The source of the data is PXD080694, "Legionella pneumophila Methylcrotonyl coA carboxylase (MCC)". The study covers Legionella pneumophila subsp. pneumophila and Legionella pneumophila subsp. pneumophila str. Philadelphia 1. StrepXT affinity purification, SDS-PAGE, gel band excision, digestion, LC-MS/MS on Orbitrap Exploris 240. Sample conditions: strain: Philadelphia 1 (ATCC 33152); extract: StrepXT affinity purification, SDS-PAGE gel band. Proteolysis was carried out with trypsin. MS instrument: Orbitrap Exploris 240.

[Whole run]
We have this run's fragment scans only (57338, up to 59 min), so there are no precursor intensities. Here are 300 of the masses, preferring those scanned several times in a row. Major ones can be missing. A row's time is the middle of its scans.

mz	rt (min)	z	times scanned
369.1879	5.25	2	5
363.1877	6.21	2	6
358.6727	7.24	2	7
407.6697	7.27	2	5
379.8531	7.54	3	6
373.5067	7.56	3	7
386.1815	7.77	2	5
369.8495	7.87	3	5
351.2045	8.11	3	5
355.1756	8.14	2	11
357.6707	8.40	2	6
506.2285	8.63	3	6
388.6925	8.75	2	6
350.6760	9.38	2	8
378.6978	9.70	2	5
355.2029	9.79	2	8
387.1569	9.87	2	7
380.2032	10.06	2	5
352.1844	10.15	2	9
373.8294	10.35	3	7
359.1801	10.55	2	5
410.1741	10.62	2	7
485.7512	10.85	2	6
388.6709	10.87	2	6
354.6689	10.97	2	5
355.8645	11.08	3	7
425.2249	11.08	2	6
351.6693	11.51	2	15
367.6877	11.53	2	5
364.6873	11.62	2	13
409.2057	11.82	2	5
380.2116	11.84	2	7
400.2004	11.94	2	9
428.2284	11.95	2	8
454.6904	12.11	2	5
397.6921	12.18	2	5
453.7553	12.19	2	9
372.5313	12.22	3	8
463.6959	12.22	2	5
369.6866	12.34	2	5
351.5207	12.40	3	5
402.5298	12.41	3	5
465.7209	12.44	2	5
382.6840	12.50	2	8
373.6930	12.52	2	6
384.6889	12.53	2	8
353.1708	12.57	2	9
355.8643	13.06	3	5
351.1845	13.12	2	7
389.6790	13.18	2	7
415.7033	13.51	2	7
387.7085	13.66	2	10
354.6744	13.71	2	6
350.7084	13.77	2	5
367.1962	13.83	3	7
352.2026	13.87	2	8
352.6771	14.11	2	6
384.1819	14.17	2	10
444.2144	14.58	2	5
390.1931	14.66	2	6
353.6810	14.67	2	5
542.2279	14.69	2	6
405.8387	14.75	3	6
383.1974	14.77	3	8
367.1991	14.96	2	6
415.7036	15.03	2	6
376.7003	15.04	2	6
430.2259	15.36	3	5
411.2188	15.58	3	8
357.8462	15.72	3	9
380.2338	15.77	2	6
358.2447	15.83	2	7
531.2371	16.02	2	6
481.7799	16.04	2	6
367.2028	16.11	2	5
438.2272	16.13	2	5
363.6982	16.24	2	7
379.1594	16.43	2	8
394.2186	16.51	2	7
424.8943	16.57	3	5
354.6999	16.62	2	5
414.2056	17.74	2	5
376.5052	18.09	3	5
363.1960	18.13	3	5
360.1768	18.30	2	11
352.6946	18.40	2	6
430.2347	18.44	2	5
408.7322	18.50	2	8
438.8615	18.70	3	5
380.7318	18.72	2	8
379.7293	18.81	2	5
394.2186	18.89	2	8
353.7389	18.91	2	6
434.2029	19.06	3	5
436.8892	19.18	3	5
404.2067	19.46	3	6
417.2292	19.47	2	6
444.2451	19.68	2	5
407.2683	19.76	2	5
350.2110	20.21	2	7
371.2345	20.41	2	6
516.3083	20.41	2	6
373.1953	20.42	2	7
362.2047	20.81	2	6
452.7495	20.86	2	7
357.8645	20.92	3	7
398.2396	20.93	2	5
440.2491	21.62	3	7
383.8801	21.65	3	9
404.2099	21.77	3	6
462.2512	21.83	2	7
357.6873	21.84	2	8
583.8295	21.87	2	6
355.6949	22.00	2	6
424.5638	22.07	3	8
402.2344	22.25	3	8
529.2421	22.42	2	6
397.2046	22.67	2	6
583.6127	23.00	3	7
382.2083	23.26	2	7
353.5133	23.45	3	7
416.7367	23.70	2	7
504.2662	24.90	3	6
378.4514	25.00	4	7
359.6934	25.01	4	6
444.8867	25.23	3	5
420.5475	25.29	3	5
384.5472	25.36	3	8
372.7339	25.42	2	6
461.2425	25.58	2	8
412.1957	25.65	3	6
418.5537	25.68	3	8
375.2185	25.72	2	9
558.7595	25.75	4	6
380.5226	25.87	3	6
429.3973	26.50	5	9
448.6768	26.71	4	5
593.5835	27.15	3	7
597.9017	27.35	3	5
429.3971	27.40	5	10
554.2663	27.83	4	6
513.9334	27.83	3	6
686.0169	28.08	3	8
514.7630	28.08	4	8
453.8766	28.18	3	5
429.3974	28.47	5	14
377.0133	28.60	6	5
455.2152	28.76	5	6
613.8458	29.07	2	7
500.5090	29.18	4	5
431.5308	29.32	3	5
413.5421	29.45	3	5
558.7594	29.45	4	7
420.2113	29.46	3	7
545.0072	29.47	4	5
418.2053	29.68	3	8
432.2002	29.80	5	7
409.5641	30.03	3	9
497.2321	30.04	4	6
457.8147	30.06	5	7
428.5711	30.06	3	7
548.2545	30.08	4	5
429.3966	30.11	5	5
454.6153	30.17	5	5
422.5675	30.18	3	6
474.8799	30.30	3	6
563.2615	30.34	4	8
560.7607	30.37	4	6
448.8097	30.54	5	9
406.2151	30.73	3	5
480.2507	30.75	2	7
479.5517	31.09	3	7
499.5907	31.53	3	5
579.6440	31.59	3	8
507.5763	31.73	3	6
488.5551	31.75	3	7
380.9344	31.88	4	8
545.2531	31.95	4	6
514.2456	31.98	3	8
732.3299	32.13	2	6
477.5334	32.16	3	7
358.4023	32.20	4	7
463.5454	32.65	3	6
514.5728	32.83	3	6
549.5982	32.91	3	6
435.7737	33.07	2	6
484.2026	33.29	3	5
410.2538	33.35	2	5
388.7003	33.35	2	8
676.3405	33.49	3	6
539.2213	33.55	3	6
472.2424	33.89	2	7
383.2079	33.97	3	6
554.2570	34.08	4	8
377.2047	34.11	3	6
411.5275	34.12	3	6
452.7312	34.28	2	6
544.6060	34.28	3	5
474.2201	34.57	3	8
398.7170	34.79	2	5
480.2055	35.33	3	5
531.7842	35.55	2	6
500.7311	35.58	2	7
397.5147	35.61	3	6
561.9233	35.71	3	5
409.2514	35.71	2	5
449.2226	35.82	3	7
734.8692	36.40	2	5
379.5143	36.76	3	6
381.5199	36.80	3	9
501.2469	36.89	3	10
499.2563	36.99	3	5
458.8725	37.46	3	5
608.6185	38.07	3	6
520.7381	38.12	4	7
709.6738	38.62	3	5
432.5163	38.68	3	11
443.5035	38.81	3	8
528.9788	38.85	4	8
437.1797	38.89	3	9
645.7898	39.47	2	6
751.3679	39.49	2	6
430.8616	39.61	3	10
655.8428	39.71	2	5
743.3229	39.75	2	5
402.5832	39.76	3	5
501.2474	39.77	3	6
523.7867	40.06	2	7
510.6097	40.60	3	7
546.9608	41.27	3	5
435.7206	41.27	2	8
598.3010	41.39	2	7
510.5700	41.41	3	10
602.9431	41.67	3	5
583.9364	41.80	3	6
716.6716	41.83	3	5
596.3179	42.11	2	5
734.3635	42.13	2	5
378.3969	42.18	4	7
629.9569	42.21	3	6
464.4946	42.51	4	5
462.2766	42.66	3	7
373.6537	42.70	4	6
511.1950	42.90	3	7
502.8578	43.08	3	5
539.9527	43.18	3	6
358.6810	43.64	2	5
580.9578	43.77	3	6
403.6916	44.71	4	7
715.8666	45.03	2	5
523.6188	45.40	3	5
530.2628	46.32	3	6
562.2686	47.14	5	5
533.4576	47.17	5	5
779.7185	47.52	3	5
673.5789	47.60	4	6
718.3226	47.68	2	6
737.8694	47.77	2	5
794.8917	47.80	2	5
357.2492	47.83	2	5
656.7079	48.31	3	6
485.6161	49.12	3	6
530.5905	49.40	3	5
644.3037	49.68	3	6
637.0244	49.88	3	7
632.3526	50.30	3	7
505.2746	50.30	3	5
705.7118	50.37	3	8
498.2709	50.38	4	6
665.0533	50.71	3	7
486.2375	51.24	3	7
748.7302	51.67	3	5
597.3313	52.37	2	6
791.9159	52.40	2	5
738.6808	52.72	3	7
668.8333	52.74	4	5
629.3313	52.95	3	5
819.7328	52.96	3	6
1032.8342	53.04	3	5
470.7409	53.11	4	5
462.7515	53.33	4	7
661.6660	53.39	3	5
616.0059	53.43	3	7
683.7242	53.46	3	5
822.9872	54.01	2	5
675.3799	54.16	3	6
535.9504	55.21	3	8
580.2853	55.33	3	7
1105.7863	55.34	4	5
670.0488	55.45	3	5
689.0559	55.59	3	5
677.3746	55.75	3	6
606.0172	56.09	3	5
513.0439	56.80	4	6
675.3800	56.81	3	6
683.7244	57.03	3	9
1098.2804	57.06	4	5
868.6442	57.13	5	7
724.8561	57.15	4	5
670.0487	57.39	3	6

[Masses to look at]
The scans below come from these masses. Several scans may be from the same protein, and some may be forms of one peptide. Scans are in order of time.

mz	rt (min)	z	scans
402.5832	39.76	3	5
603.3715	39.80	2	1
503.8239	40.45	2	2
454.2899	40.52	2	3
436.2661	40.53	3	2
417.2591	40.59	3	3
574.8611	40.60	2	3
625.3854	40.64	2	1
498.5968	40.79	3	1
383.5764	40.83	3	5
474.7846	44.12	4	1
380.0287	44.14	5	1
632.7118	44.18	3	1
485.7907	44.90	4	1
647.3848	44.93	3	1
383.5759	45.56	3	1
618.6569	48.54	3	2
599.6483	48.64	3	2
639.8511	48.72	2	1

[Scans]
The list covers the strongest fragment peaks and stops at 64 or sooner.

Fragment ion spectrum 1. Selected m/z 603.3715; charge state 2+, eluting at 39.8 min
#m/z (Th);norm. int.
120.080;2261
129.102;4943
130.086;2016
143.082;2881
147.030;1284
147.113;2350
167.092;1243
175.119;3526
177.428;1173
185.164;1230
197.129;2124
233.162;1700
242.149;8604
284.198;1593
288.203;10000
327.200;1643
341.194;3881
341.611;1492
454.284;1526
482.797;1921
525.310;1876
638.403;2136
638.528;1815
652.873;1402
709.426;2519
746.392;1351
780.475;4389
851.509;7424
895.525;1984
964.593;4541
Assigned peaks: y1 +K (147.113); y2 +H[+57.0215] (341.194); y3 +L (454.284); y4 +A (525.310); y5 +I (638.403); y6 +A (709.426); y7 +A (780.475); y8 +A (851.509); y9 +I (964.593); y9^2 (482.797); b2 +AA (143.082); b3 +V (242.149); y1-H2O (129.102); y1-NH3 (130.086); internal AVI (284.198); internal IAAA (327.200)
Proposed peptides:
1. AAVIAAAIALH[+57.0215]K	90%
From: Biotin carboxylase (lpg2664, Q5ZS55)

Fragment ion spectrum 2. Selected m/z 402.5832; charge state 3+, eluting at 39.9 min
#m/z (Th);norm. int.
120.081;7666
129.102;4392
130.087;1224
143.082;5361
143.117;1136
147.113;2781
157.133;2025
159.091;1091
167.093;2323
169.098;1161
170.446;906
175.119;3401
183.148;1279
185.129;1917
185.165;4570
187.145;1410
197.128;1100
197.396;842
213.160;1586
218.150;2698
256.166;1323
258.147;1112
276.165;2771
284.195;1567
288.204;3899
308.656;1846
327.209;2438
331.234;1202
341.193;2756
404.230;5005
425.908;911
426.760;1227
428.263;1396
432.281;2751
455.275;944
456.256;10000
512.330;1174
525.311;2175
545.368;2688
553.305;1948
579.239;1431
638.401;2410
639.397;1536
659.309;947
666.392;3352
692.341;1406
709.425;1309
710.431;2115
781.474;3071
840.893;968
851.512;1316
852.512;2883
The same neutral mass as scan 1, in a different charge state and at about the same time. The peaks in common include scan 1's b2, y1, y2, y4, y5, y6 and y8.
Assigned peaks: y1 +K (147.113); y2 +H[+57.0215] (341.193); y4 +AL (525.311); y5 +I (638.401); y6 +A (709.425); y8 +AA (851.512); b2 +AA (143.082); y1-H2O (129.102); y1-NH3 (130.087)
Proposed peptides:
1. AAVIAAAIALH[+57.0215]K	90%
From: Biotin carboxylase (lpg2664, Q5ZS55)

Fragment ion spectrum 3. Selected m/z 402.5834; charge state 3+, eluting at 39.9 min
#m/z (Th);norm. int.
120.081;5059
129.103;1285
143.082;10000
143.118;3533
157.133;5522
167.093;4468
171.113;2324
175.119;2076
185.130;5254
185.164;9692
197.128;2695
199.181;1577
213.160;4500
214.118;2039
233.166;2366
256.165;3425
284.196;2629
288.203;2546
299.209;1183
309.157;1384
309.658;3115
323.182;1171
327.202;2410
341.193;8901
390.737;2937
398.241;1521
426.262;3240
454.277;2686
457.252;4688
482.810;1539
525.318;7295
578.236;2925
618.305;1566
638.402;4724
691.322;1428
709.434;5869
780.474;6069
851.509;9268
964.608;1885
Same neutral mass as scan 1, at another charge and at about the same time. The peaks in common include scan 1's y2, y3, y4, y5, y6, y7, y8 and y9.
Assigned peaks: y2 +H[+57.0215]K (341.193); y3 +L (454.277); y4 +A (525.318); y5 +I (638.402); y6 +A (709.434); y7 +A (780.474); y7^2 (390.737); y8 +A (851.509); y8^2 (426.262); y9 +I (964.608); y9^2 (482.810); b2 +AA (143.082); y1-H2O (129.103); y2-H2O (323.182); internal AV-CO (143.118); internal IA-CO (157.133); internal AV (171.113); internal IA (185.130); internal VI-CO (185.164); internal VI (213.160); internal AAA (214.118); internal IAA (256.165); internal AVI (284.196); internal IAAA (327.202)
Proposed peptides:
1. AAVIAAAIALH[+57.0215]K	70%
2. AAVIAAAIALHK[+57.0215]	5%
The fragments leave the site open.
From: Biotin carboxylase (lpg2664, Q5ZS55), if the peptide is right

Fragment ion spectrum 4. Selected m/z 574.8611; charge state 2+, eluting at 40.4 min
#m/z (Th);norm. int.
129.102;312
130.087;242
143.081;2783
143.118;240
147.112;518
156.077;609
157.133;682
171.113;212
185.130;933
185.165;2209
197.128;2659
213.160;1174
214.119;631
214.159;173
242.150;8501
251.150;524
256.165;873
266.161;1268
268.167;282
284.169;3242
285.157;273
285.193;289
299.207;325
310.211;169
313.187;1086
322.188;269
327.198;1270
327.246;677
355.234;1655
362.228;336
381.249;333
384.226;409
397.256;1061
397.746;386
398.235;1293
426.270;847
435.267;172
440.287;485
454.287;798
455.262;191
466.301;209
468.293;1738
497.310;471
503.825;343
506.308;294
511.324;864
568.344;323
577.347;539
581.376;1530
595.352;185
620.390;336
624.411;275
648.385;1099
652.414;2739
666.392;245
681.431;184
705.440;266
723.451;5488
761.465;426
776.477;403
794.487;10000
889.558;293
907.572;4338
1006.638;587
Relative to scan 2, this peptide measures about 57.02 Da lighter. The peaks in common include that scan's b2 and y1. Shifted by that mass: that scan's y2 to 284.169, y4 to 468.293, y5 to 581.376, y6 to 652.414, y8 to 794.487.
Assigned peaks: y1 +K (147.112); y2 +H (284.169); y3 +L (397.256); y4 +A (468.293); y5 +I (581.376); y6 +A (652.414); y7 +A (723.451); y7^2 (362.228); y8 +A (794.487); y8^2 (397.746); y9 +I (907.572); y9^2 (454.287); y10 +V (1006.638); y10^2 (503.825); b2 +AA (143.081); b3 +V (242.150); b4 +I (355.234); b5 +A (426.270); b6 +A (497.310); b7 +A (568.344); b8 +I (681.431); y1-H2O (129.102); y1-NH3 (130.087); y2-H2O (266.161); internal AV-CO (143.118); internal IA-CO (157.133); internal AV (171.113); internal IA (185.130); internal VI-CO (185.165); internal VI (213.160); internal AAA (214.119); internal LH (251.150); internal IAA (256.165); internal ALH (322.188); internal IALH (435.267)
Proposed peptides:
1. AAVIAAAIALHK	99%
From: Biotin carboxylase (lpg2664, Q5ZS55)

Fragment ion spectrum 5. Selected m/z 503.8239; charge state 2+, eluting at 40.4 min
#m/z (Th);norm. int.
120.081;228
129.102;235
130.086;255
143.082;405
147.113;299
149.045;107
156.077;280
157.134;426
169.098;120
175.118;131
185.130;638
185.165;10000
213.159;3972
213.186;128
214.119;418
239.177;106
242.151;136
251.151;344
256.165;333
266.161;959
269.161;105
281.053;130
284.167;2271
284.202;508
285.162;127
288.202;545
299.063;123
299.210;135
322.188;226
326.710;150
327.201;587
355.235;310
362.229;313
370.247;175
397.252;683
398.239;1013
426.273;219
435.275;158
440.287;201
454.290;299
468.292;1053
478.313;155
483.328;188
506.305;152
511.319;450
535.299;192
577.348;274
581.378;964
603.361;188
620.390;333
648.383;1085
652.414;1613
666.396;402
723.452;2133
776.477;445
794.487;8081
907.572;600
Against scan 4, the neutral mass is about 142.07 Da lighter. Shared peaks include that scan's y4, y5, y6, y7, y7^2, y8, y9 and y9^2. Moved by the same mass, divided by the ion's charge: scan 4's b4 to 213.159 (b2 here), b6 to 355.235 (b4 here), b7 to 426.273 (b5 here), y8^2 to 326.710 (y6^2 here).
Assigned peaks: y1 +K (147.113); y3 +LH (397.252); y4 +A (468.292); y5 +I (581.378); y6 +A (652.414); y6^2 (326.710); y7 +A (723.452); y7^2 (362.229); y8 +A (794.487); y9 +I (907.572); y9^2 (454.290); b2 +VI (213.159); b4 +AA (355.235); b5 +A (426.273); y1-H2O (129.102); y1-NH3 (130.086); y2-H2O (266.161); a2 (185.165); internal AA (143.082); internal IA-CO (157.134); internal IA (185.130); internal AAA (214.119); internal LH (251.151); internal IAA (256.165); internal ALH (322.188); internal IAAA (327.201)
Proposed peptides:
1. VIAAAIALHK	99%
From: Biotin carboxylase (lpg2664, Q5ZS55)

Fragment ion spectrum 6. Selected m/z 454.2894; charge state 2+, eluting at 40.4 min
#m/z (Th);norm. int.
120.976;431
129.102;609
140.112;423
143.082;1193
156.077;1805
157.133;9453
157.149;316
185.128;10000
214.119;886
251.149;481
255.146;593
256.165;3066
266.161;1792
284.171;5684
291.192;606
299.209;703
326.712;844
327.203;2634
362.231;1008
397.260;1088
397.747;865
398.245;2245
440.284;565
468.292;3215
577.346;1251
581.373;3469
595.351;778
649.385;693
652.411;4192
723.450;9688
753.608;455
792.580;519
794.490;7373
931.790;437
Compared with scan 5, the neutral mass is about 99.07 Da lighter. Shared peaks include that scan's y3, y4, y5, y6, y6^2, y7, y7^2 and y8. Shifted by that mass: scan 5's b4 to 256.165 (b3 here), b5 to 327.203 (b4 here).
Assigned peaks: y2 +HK (284.171); y3 +L (397.260); y4 +A (468.292); y5 +I (581.373); y5^2 (291.192); y6 +A (652.411); y6^2 (326.712); y7 +A (723.450); y7^2 (362.231); y8 +A (794.490); y8^2 (397.747); b2 +IA (185.128); b3 +A (256.165); b4 +A (327.203); b5 +I (440.284); y1-H2O (129.102); y2-H2O (266.161); a2 (157.133); a4 (299.209); internal AA (143.082); internal AAA (214.119); internal LH (251.149)
Proposed peptides:
1. IAAAIALHK	99%
From: Biotin carboxylase (lpg2664, Q5ZS55)

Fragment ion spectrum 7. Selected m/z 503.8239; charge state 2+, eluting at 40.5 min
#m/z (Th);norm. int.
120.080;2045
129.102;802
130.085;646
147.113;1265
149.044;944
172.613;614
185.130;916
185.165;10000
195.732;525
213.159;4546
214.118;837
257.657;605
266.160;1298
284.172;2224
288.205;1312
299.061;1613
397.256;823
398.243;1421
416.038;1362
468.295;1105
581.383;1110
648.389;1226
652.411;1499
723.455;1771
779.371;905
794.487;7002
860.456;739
Same precursor as scan 5 and at about the same time. Recurring here: scan 5's b2, y1, y3, y4, y5, y6, y7 and y8.
Assigned peaks: y1 +K (147.113); y2 +H (284.172); y3 +L (397.256); y4 +A (468.295); y5 +I (581.383); y6 +A (652.411); y7 +A (723.455); y8 +A (794.487); b2 +VI (213.159); y1-H2O (129.102); y1-NH3 (130.085); y2-H2O (266.160); a2 (185.165); internal IA (185.130); internal AAA (214.118)
Proposed peptides:
1. VIAAAIALHK	99%
From: Biotin carboxylase (lpg2664, Q5ZS55)

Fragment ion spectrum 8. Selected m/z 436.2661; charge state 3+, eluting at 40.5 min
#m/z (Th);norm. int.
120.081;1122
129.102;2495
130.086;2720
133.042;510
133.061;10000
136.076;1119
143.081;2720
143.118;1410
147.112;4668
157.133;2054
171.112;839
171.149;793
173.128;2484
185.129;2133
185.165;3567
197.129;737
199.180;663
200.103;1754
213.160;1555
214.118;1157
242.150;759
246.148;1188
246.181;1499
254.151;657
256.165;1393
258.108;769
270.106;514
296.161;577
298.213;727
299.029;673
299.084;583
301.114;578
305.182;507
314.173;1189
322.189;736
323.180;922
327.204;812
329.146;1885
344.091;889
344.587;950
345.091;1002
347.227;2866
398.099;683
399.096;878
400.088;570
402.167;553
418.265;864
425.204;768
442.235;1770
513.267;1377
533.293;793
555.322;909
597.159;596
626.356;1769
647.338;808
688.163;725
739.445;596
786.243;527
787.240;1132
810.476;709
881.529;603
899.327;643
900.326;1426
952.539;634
Assigned peaks: y2 +K[+57.0215]T (305.182); y3 +H (442.235); y4 +L (555.322); y5 +A (626.356); y6 +I (739.445); y7 +A (810.476); y8 +A (881.529); y9 +A (952.539); b2 +AA (143.081); b3 +V (242.150)
Proposed peptides:
1. AAVIAAAIALHK[+57.0215]T	35%
From: Biotin carboxylase (lpg2664, Q5ZS55), if the peptide is right

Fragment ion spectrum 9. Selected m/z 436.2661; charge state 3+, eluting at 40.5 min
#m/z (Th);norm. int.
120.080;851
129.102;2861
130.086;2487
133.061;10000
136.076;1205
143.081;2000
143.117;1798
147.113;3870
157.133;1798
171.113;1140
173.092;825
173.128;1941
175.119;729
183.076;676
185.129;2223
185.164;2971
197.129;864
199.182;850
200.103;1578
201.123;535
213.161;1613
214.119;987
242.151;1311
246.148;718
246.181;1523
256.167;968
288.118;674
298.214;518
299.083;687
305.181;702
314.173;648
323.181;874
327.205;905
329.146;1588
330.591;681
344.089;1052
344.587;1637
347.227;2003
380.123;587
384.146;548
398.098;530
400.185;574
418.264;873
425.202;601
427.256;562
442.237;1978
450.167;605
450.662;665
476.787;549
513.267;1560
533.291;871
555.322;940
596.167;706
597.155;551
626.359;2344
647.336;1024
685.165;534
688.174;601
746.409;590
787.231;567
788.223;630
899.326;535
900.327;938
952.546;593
Assigned peaks: y2 +K[+57.0215]T (305.181); y3 +H (442.237); y4 +L (555.322); y5 +A (626.359); y9 (952.546); y9^2 (476.787); b2 +AA (143.081); b3 +V (242.151)
Proposed peptides:
1. AAVIAAAIALHK[+57.0215]T	35%
From: Biotin carboxylase (lpg2664, Q5ZS55), if the peptide is right

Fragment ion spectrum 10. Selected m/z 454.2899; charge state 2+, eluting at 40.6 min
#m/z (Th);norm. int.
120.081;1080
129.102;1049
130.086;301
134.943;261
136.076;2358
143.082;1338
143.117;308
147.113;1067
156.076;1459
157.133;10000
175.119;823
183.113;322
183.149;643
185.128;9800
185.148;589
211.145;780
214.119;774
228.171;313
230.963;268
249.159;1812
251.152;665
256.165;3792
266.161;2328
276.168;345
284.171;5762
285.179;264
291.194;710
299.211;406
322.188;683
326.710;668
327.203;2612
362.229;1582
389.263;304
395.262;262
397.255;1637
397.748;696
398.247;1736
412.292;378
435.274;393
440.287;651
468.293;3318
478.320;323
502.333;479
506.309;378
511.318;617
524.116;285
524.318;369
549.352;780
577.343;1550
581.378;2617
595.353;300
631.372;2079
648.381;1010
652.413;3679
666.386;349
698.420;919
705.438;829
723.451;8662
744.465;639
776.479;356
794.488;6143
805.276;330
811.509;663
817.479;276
Same precursor as scan 6 and at about the same time. Shared peaks include scan 6's y5, y5^2, y6, y6^2, y7, y7^2, y8 and y8^2.
Assigned peaks: y1 +K (147.113); y2 +H (284.171); y3 +L (397.255); y4 +A (468.293); y5 +I (581.378); y5^2 (291.194); y6 +A (652.413); y6^2 (326.710); y7 +A (723.451); y7^2 (362.229); y8 +A (794.488); y8^2 (397.748); b2 +IA (185.128); b3 +A (256.165); b4 +A (327.203); b5 +I (440.287); b6 +A (511.318); y1-H2O (129.102); y1-NH3 (130.086); y2-H2O (266.161); a2 (157.133); a3 (228.171); a5 (412.292); internal AA (143.082); internal AAA (214.119); internal LH (251.152); internal ALH (322.188); internal IALH (435.274)
Proposed peptides:
1. IAAAIALHK	99%
From: Biotin carboxylase (lpg2664, Q5ZS55)

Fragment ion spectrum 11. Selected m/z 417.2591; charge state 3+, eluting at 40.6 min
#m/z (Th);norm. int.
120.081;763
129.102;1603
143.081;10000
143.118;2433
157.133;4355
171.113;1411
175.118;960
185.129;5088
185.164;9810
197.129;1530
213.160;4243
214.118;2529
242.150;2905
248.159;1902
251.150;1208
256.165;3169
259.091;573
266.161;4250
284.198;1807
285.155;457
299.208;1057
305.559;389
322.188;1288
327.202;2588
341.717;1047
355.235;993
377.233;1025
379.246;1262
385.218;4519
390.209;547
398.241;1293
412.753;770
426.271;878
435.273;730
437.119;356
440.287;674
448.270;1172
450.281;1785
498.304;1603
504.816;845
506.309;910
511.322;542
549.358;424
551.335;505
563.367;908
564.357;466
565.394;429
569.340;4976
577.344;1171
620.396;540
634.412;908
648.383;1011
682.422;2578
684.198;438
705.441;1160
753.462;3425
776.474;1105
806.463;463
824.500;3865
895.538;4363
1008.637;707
Relative to scan 1, this peptide measures about 44.03 Da heavier. The peaks in common include that scan's b2 and b3. Moved by the same mass: scan 1's y2 to 385.218 (y3 here), y3 to 498.304 (y4 here), y4 to 569.340 (y5 here), y5 to 682.422 (y6 here), y6 to 753.462 (y7 here).
Assigned peaks: y2 +KT (248.159); y3 +H (385.218); y4 +L (498.304); y5 +A (569.340); y6 +I (682.422); y6^2 (341.717); y7 +A (753.462); y7^2 (377.233); y8 +A (824.500); y8^2 (412.753); y9 +A (895.538); y9^2 (448.270); y10^2 +I (504.816); b2 +AA (143.081); b3 +V (242.150); b4 +I (355.235); b5 +A (426.271); y5-H2O (551.335); internal AV-CO (143.118); internal IA-CO (157.133); internal AV (171.113); internal IA (185.129); internal VI-CO (185.164); internal VI (213.160); internal AAA (214.118); internal LH (251.150); internal IAA (256.165); internal HK (266.161); internal AVI (284.198); internal ALH (322.188); internal IAAA (327.202); internal LHK (379.246); internal IALH (435.273); internal ALHK (450.281)
Proposed peptides:
1. AAVIAAAIALHKT	99%
From: Biotin carboxylase (lpg2664, Q5ZS55)

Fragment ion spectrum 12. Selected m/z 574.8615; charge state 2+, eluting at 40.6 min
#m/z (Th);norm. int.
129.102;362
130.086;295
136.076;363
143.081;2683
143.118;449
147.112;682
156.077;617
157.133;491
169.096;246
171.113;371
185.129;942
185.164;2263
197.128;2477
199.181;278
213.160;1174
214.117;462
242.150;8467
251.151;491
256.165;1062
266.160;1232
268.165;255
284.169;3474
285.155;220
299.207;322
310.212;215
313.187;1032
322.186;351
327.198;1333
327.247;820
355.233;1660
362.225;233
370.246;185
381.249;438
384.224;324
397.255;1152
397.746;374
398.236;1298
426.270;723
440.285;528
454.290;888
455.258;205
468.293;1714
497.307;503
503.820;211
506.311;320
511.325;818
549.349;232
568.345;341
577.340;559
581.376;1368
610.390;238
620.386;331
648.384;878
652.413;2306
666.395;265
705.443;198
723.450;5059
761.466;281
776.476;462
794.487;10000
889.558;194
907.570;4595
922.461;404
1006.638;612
The same precursor as scan 4 and at about the same time. The peaks in common include scan 4's y7, y7^2, y8, y8^2, y9, y9^2, y10 and y10^2.
Assigned peaks: y1 +K (147.112); y2 +H (284.169); y3 +L (397.255); y4 +A (468.293); y5 +I (581.376); y6 +A (652.413); y7 +A (723.450); y7^2 (362.225); y8 +A (794.487); y8^2 (397.746); y9 +I (907.570); y9^2 (454.290); y10 +V (1006.638); y10^2 (503.820); b2 +AA (143.081); b3 +V (242.150); b4 +I (355.233); b5 +A (426.270); b6 +A (497.307); b7 +A (568.345); y1-H2O (129.102); y1-NH3 (130.086); y2-H2O (266.160); internal AV-CO (143.118); internal IA-CO (157.133); internal AV (171.113); internal IA (185.129); internal VI-CO (185.164); internal VI (213.160); internal AAA (214.117); internal LH (251.151); internal IAA (256.165); internal ALH (322.186)
Proposed peptides:
1. AAVIAAAIALHK	99%
From: Biotin carboxylase (lpg2664, Q5ZS55)

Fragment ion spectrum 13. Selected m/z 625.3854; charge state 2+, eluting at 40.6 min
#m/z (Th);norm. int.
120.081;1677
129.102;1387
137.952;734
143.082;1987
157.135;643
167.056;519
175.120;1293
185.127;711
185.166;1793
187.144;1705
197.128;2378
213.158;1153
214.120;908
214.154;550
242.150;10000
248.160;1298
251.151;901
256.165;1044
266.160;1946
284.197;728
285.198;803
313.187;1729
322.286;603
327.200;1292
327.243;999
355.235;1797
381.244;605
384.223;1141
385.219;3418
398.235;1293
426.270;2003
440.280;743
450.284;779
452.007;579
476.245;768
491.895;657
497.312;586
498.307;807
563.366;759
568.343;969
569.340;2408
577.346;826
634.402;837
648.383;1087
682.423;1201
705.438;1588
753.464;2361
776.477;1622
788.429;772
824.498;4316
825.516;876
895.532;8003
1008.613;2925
The same neutral mass as scan 11, in a different charge state and at about the same time. Recurring here: scan 11's y2, y3, y4, y5, y6, y7, y8 and y9.
Assigned peaks: y2 +KT (248.160); y3 +H (385.219); y4 +L (498.307); y5 +A (569.340); y6 +I (682.423); y7 +A (753.464); y8 +A (824.498); y9 +A (895.532); y10 +I (1008.613); b2 +AA (143.082); b3 +V (242.150); b4 +I (355.235); b5 +A (426.270); b6 +A (497.312); b7 +A (568.343); a3 (214.154); internal IA-CO (157.135); internal IA (185.127); internal VI-CO (185.166); internal VI (213.158); internal AAA (214.120); internal LH (251.151); internal IAA (256.165); internal HK (266.160); internal AVI (284.197); internal IAAA (327.200); internal ALHK (450.284)
Proposed peptides:
1. AAVIAAAIALHKT	99%
From: Biotin carboxylase (lpg2664, Q5ZS55)

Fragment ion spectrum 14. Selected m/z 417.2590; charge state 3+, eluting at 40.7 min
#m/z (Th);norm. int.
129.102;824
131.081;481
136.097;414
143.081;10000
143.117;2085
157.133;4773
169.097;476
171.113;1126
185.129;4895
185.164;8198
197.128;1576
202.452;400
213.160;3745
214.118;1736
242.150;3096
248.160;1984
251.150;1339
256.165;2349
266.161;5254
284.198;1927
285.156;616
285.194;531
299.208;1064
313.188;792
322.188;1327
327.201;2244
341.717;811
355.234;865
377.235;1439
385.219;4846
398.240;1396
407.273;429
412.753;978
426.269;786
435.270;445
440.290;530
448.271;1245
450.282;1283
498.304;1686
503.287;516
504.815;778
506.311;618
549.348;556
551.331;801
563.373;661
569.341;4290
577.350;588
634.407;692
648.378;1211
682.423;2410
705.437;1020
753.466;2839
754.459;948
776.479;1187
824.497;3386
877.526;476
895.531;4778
Same precursor as scan 11 and at about the same time. Shared peaks include that scan's y6^2, y7, y7^2, y8, y8^2, y9, y9^2 and y10^2.
Assigned peaks: y2 +KT (248.160); y3 +H (385.219); y4 +L (498.304); y5 +A (569.341); y6 +I (682.423); y6^2 (341.717); y7 +A (753.466); y7^2 (377.235); y8 +A (824.497); y8^2 (412.753); y9 +A (895.531); y9^2 (448.271); y10^2 +I (504.815); b2 +AA (143.081); b3 +V (242.150); b4 +I (355.234); b5 +A (426.269); y5-H2O (551.331); y9-H2O (877.526); internal AV-CO (143.117); internal IA-CO (157.133); internal AV (171.113); internal IA (185.129); internal VI-CO (185.164); internal VI (213.160); internal AAA (214.118); internal LH (251.150); internal IAA (256.165); internal HK (266.161); internal AVI (284.198); internal ALH (322.188); internal IAAA (327.201); internal IALH (435.270); internal ALHK (450.282)
Proposed peptides:
1. AAVIAAAIALHKT	99%
From: Biotin carboxylase (lpg2664, Q5ZS55)

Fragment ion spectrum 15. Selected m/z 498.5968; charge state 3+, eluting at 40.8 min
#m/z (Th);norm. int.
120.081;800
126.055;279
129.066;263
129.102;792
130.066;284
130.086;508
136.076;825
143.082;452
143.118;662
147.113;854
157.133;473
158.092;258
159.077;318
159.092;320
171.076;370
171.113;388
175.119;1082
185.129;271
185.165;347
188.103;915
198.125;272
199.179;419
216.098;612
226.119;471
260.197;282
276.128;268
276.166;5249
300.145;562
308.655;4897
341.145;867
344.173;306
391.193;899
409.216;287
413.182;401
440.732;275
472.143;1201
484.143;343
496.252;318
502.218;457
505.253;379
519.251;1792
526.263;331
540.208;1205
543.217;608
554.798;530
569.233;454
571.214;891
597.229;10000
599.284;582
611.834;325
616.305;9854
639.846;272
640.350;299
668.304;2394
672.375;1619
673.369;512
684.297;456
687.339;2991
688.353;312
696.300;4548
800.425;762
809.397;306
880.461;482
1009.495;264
Assigned peaks: y1 +K (147.113); y2 +L (260.197); y5 +PEW (672.375); y7 +AH (880.461); y7^2 (440.732); y8 +E (1009.495); y8^2 (505.253); y9^2 +V (554.798); y11^2 +GL (639.846); b2 +NT (216.098); y1-H2O (129.102); y1-NH3 (130.086); y8-H2O^2 (496.252); a2 (188.103); imm. W (159.092); y11^2 13C (640.350)
Proposed peptides:
1. NTGLVEAHPEWLK	80%
From: Biotin carboxylase (lpg2664, Q5ZS55), if the peptide is right

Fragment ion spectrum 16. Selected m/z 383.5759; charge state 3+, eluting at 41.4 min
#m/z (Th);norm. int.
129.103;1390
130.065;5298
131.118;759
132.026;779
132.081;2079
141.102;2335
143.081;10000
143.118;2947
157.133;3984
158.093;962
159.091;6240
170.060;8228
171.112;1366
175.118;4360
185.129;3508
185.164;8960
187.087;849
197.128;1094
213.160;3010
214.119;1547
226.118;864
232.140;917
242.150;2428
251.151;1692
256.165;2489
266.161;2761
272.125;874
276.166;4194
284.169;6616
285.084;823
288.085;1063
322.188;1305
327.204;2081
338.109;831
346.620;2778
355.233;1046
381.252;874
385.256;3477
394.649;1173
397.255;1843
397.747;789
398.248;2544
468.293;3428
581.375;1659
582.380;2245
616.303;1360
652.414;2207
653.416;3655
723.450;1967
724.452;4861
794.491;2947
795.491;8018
The same neutral mass as scan 4, in a different charge state. Recurring here: scan 4's y2, y3, y4, y5, y6, y7, y8 and y8^2.
Assigned peaks: y2 +HK (284.169); y3 +L (397.255); y4 +A (468.293); y5 +I (581.375); y6 +A (652.414); y7 +A (723.450); y8 +A (794.491); y8^2 (397.747); b2 +AA (143.081); b3 +V (242.150); b4 +I (355.233); y1-H2O (129.103); y2-H2O (266.161); internal AAA (214.119); internal IAA (256.165); internal ALH (322.188); internal IAAA (327.204)
Proposed peptides:
1. AAVIAAAIALHK	99%
From: Biotin carboxylase (lpg2664, Q5ZS55)

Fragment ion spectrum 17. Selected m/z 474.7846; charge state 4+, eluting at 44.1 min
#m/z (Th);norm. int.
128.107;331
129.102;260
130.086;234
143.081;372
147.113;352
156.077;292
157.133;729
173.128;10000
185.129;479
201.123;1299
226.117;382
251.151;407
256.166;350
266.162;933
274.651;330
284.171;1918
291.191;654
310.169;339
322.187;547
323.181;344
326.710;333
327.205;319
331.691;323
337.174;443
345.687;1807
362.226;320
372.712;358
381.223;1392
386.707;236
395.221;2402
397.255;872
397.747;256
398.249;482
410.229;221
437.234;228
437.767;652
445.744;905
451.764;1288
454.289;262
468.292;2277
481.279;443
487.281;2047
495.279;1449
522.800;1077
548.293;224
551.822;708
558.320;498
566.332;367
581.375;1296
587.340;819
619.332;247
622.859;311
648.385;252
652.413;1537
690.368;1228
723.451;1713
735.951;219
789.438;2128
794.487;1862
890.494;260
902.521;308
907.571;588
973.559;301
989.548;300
Assigned peaks: y1 +K (147.113); y2 +H (284.171); y3 +L (397.255); y4 +A (468.292); y5 +I (581.375); y5^2 (291.191); y6 +A (652.413); y6^2 (326.710); y7 +A (723.451); y7^2 (362.226); y8 +A (794.487); y8^2 (397.747); y9 +I (907.571); y9^2 (454.289); y14^2 (735.951); b2 +SL (201.123); b7^2 (410.229); b8^2 +A (445.744); b9 +V (989.548); b9^2 (495.279); b10^2 +I (551.822); b11^2 +A (587.340); b12^2 +A (622.859); y1-H2O (129.102); y1-NH3 (130.086); y2-H2O (266.162); b8-NH3^2 (437.234); a2 (173.128); internal AA (143.081); internal IA-CO (157.133); internal IA (185.129); internal PQ (226.117); internal LH (251.151); internal IAA (256.166); internal ALH (322.187); internal HK[+57.0215] (323.181); internal IAAA (327.205); internal PQHK[+57.0215] (548.293); internal PQHK[+57.0215]A (619.332); internal PQHK[+57.0215]AA (690.368)
Proposed peptides:
1. SLPQHK[+57.0215]AAVIAAAIALHK	45%
2. SLPQH[+57.0215]KAAVIAAAIALHK	25%
The fragments leave the site open.
From: Biotin carboxylase (lpg2664, Q5ZS55), if the peptide is right

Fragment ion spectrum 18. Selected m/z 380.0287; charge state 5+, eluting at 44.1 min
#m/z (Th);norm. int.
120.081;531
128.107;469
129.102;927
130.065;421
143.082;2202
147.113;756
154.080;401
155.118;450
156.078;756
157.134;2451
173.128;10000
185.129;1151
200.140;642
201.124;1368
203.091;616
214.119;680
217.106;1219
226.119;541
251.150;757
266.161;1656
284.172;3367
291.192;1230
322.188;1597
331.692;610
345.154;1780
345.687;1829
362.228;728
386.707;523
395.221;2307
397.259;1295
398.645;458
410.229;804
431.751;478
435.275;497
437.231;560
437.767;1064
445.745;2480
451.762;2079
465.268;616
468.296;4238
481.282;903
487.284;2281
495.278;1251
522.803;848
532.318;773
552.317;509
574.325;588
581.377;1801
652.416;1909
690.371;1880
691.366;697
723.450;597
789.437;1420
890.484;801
Assigned peaks: y1 +K (147.113); y2 +H (284.172); y3 +L (397.259); y4 +A (468.296); y5 +I (581.377); y5^2 (291.192); y6 +A (652.416); y7 +A (723.450); y7^2 (362.228); b2 +SL (201.124); b7^2 (410.229); b8 +A (890.484); b8^2 (445.745); b9^2 +V (495.278); y1-H2O (129.102); y2-H2O (266.161); b8-NH3^2 (437.231); a2 (173.128); internal AA (143.082); internal IA-CO (157.134); internal IA (185.129); internal AAA (214.119); internal PQ (226.119); internal LH (251.150); internal ALH (322.188); internal IALH (435.275); internal PQHK[+57.0215]AA (690.371)
Proposed peptides:
1. SLPQHK[+57.0215]AAVIAAAIALHK	45%
2. SLPQH[+57.0215]KAAVIAAAIALHK	25%
3. [+57.0215]-SLPQHKAAVIAAAIALHK	5%
The fragments leave the site open.
From: Biotin carboxylase (lpg2664, Q5ZS55), if the peptide is right

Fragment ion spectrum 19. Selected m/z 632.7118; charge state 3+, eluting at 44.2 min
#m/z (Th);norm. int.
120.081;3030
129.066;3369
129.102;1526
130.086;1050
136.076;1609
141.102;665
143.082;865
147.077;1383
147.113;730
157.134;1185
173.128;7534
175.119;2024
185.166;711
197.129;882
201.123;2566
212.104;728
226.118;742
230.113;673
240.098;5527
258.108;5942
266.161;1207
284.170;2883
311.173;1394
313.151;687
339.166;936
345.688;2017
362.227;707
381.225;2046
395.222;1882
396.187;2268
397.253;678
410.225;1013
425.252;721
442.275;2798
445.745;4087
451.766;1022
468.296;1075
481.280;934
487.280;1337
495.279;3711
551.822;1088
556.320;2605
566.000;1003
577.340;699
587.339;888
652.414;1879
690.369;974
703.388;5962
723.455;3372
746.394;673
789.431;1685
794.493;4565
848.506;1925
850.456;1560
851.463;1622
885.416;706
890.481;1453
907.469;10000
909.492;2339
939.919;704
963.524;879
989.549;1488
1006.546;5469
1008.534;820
Assigned peaks: y1 +K (147.113); y2 +H (284.170); y3 +L (397.253); y4 +A (468.296); y6 +AI (652.414); y7 +A (723.455); y7^2 (362.227); y8 +A (794.493); y16^2 (848.506); y16^3 (566.000); b2 +SL (201.123); b7^2 (410.225); b8 +A (890.481); b8^2 (445.745); b9 +V (989.549); b9^2 (495.279); b10^2 +I (551.822); b11^2 +A (587.339); y1-H2O (129.102); y1-NH3 (130.086); y2-H2O (266.161); a2 (173.128); internal PQHK[+57.0215]AA (690.369)
Proposed peptides:
1. SLPQHK[+57.0215]AAVIAAAIALHK	45%
2. SLPQH[+57.0215]KAAVIAAAIALHK	25%
The fragments leave the site open.
From: Biotin carboxylase (lpg2664, Q5ZS55), if the peptide is right

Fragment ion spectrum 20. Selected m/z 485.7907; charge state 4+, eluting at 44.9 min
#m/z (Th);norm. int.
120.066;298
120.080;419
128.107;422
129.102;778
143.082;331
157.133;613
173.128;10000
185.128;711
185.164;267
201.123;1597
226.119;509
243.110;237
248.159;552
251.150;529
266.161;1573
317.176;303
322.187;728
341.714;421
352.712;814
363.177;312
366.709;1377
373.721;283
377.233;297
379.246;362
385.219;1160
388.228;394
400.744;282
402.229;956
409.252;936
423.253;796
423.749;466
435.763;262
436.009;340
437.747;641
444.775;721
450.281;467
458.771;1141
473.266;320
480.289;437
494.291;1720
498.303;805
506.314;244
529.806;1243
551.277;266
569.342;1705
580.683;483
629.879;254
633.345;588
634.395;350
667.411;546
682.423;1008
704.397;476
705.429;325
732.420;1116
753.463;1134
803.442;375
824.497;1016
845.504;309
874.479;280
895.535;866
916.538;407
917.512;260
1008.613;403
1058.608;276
Against scan 13, the neutral mass is about 690.38 Da heavier. Recurring here: that scan's y3, y4, y5, y6, y7, y8, y9 and y10.
Assigned peaks: y1 +T (120.066); y2 +K (248.159); y3 +H (385.219); y4 +L (498.303); y5 +A (569.342); y6 +I (682.423); y6^2 (341.714); y7 +A (753.463); y7^2 (377.233); y8 +A (824.497); y9 +A (895.535); y10 +I (1008.613); y17^3 (580.683); y17^4 (435.763); b2 +SL (201.123); y4-H2O (480.289); a2 (173.128); internal AA (143.082); internal IA-CO (157.133); internal IA (185.128); internal PQ (226.119); internal LH (251.150); internal HK (266.161); internal ALH (322.187); internal PQH (363.177); internal LHK (379.246); internal ALHK (450.281); internal PQHKAA (633.345); y17^4 13C (436.009)
Proposed peptides:
1. SLPQHKAAVIAAAIALHKT	99%
From: Biotin carboxylase (lpg2664, Q5ZS55)

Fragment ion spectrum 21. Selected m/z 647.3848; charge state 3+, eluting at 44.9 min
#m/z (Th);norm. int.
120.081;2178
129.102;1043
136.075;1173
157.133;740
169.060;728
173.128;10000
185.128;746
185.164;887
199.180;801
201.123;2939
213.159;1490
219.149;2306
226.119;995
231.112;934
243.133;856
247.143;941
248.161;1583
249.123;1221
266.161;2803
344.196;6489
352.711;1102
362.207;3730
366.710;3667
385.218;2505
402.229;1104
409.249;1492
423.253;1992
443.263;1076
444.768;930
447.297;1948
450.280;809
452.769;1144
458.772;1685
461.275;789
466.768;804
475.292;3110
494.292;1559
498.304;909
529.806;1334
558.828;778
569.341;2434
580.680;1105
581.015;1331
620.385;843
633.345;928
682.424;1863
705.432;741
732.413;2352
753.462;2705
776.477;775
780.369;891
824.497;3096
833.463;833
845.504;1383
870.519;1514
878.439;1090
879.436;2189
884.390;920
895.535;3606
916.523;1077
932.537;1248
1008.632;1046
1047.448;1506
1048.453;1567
Same neutral mass as scan 20, at another charge and at about the same time. Shared peaks include scan 20's y3, y4, y5, y6, y7, y8, y9 and y17^3.
Assigned peaks: y2 +KT (248.161); y3 +H (385.218); y4 +L (498.304); y5 +A (569.341); y6 +I (682.424); y7 +A (753.462); y8 +A (824.497); y9 +A (895.535); y17^2 (870.519); y17^3 (580.680); b2 +SL (201.123); b8 (833.463); b9 +V (932.537); b9^2 (466.768); b11^2 +IA (558.828); a2 (173.128); internal ALHK (450.280); internal PQHKAA (633.345); y17^3 13C (581.015)
Proposed peptides:
1. SLPQHKAAVIAAAIALHKT	99%
From: Biotin carboxylase (lpg2664, Q5ZS55)

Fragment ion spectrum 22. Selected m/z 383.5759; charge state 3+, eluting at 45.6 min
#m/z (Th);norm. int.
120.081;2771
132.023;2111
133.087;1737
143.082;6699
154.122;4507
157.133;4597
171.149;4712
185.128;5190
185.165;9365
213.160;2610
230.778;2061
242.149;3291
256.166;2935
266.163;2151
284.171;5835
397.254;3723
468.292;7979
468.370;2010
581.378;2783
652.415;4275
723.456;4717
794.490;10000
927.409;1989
The same precursor as scan 16, but 4 min later. The peaks in common include scan 16's b3, y2, y3, y4, y5, y6, y7 and y8.
Assigned peaks: y2 +HK (284.171); y3 +L (397.254); y4 +A (468.292); y5 +I (581.378); y6 +A (652.415); y7 +A (723.456); y8 +A (794.490); b2 +AA (143.082); b3 +V (242.149); y2-H2O (266.163); internal IA-CO (157.133); internal IA (185.128); internal VI-CO (185.165); internal VI (213.160); internal IAA (256.166)
Proposed peptides:
1. AAVIAAAIALHK	99%
From: Biotin carboxylase (lpg2664, Q5ZS55)

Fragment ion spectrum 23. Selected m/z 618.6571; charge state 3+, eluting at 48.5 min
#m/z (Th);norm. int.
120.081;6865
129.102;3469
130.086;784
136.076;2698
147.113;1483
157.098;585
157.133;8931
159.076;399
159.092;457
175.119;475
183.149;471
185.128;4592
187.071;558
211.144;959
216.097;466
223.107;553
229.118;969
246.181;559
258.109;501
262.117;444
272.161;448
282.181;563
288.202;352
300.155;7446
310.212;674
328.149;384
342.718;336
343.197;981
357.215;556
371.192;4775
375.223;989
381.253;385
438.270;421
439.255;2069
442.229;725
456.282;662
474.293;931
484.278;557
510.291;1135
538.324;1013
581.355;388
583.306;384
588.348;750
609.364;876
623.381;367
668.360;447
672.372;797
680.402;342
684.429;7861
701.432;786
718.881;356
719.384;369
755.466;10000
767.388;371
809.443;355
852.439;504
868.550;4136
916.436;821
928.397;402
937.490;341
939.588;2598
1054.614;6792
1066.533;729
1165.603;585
Assigned peaks: y1 +K (147.113); y5 (672.372); y7 +AH[+57.0215] (937.490); y8 +E (1066.533); y9 +V (1165.603); y9^2 (583.306); y11^2 +GL (668.360); y12^2 +T (718.881); b2 +GV (157.098); y1-NH3 (130.086); y13-NH3^2 (767.388); a2 (129.102); imm. F (120.081); imm. W (159.092); y12^2 13C (719.384)
Proposed peptides:
1. GVFNTGLVEAH[+57.0215]PEWLK	65%
2. GVFNTGLVE[+57.0215]AHPEWLK	5%
The fragments leave the site open.
From: Biotin carboxylase (lpg2664, Q5ZS55), if the peptide is right

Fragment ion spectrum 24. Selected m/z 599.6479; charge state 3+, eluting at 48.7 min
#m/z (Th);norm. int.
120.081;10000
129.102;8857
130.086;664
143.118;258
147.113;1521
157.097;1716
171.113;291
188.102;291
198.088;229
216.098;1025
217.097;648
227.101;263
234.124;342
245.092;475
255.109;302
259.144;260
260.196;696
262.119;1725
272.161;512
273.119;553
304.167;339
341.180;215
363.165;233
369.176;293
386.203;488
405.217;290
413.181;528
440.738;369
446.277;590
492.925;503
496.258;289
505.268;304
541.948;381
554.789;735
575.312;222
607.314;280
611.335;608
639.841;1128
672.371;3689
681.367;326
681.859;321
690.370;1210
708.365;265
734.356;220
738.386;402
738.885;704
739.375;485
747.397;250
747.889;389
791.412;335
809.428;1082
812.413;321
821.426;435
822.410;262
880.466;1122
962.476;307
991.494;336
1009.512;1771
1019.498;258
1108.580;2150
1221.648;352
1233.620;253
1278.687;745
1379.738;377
Assigned peaks: y1 +K (147.113); y2 +L (260.196); y3 +W (446.277); y4 +E (575.312); y5 +P (672.371); y6 +H (809.428); y6^2 (405.217); y7 +A (880.466); y7^2 (440.738); y8 +E (1009.512); y8^2 (505.268); y9 +V (1108.580); y9^2 (554.789); y10 +L (1221.648); y10^2 (611.335); y11 +G (1278.687); y11^2 (639.841); y12 +T (1379.738); y12^2 (690.370); y13^2 +N (747.397); b2 +GV (157.097); b3 +F (304.167); y1-NH3 (130.086); y6-H2O (791.412); y8-H2O (991.494); y8-H2O^2 (496.258); y12-H2O^2 (681.367); y12-NH3^2 (681.859); y13-H2O^2 (738.386); y13-NH3^2 (738.885); y14-NH3^2 (812.413); a2 (129.102); internal GL-CO (143.118); internal GL (171.113); internal NT-CO (188.102); internal NT-H2O (198.088); internal NT (216.098); internal PE (227.101); internal FN-CO (234.124); internal NTG-H2O (255.109); internal FN (262.119); internal TGL (272.161); internal NTG (273.119); internal FNT (363.165); internal NTGL (386.203); internal PEW (413.181); imm. F (120.081)
Proposed peptides:
1. GVFNTGLVEAHPEWLK	99%
From: Biotin carboxylase (lpg2664, Q5ZS55)

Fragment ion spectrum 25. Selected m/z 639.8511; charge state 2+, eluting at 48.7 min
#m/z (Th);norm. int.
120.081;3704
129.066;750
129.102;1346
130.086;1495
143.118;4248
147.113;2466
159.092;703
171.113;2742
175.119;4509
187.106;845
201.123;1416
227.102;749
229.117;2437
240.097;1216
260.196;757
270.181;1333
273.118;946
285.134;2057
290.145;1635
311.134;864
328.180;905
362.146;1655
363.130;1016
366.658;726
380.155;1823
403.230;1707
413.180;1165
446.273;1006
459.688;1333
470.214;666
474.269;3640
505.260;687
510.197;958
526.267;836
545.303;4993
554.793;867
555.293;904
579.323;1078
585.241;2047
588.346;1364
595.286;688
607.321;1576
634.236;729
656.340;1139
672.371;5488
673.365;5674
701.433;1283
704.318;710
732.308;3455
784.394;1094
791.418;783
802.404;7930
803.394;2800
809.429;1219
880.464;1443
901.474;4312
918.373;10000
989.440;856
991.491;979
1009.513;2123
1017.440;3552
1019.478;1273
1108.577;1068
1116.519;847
Relative to scan 24, the neutral mass is about 518.23 Da lighter. Recurring here: scan 24's y3, y5, y6, y7, y8, y8^2, y9 and y9^2.
Assigned peaks: y1 +K (147.113); y2 +L (260.196); y3 +W (446.273); y5 +PE (672.371); y6 +H (809.429); y7 +A (880.464); y8 +E (1009.513); y8^2 (505.260); y9 +V (1108.577); y9^2 (554.793); b2 +GL (171.113); b3 +V (270.181); b6 +EAH (607.321); y1-H2O (129.102); y1-NH3 (130.086); y5-NH3^2 (328.180); y6-H2O (791.418); y8-H2O (991.491); a2 (143.118); a6 (579.323); internal PEW (413.180); internal PEWL (526.267); imm. W (159.092); y9^2 13C (555.293)
Proposed peptides:
1. GLVEAHPEWLK	90%
From: Biotin carboxylase (lpg2664, Q5ZS55)

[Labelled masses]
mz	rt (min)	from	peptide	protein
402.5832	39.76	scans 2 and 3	AAVIAAAIALH[+57.0215]K	Biotin carboxylase (Q5ZS55)
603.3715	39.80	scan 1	AAVIAAAIALH[+57.0215]K	Biotin carboxylase (Q5ZS55)
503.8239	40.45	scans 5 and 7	VIAAAIALHK	Biotin carboxylase (Q5ZS55)
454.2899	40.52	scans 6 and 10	IAAAIALHK	Biotin carboxylase (Q5ZS55)
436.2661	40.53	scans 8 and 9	AAVIAAAIALHK[+57.0215]T (only a guess)	Biotin carboxylase (Q5ZS55), if the peptide is right
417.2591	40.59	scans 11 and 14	AAVIAAAIALHKT	Biotin carboxylase (Q5ZS55)
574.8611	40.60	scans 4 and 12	AAVIAAAIALHK	Biotin carboxylase (Q5ZS55)
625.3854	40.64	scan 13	AAVIAAAIALHKT	Biotin carboxylase (Q5ZS55)
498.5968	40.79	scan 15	NTGLVEAHPEWLK (uncertain)	Biotin carboxylase (Q5ZS55), if the peptide is right
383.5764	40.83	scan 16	AAVIAAAIALHK	Biotin carboxylase (Q5ZS55)
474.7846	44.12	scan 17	SLPQHK[+57.0215]AAVIAAAIALHK (only a guess)	Biotin carboxylase (Q5ZS55), if the peptide is right
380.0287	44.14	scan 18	SLPQHK[+57.0215]AAVIAAAIALHK (only a guess)	Biotin carboxylase (Q5ZS55), if the peptide is right
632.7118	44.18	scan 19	SLPQHK[+57.0215]AAVIAAAIALHK (only a guess)	Biotin carboxylase (Q5ZS55), if the peptide is right
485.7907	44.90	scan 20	SLPQHKAAVIAAAIALHKT	Biotin carboxylase (Q5ZS55)
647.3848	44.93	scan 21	SLPQHKAAVIAAAIALHKT	Biotin carboxylase (Q5ZS55)
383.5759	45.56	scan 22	AAVIAAAIALHK	Biotin carboxylase (Q5ZS55)
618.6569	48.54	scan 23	GVFNTGLVEAH[+57.0215]PEWLK (uncertain)	Biotin carboxylase (Q5ZS55), if the peptide is right
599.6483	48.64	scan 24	GVFNTGLVEAHPEWLK	Biotin carboxylase (Q5ZS55)
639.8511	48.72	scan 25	GLVEAHPEWLK	Biotin carboxylase (Q5ZS55)

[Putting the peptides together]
- Scans 1, 2, 4, 5, 6, 7, 10, 11, 12, 13, 14, 16, 20, 21, 22, 24 and 25: 7 peptides of Biotin carboxylase (lpg2664, Q5ZS55). These scans cover residues 433-448 and 453-471 of its 471 residues. Scans 3, 8, 9, 15, 17, 18, 19 and 23 may belong here too.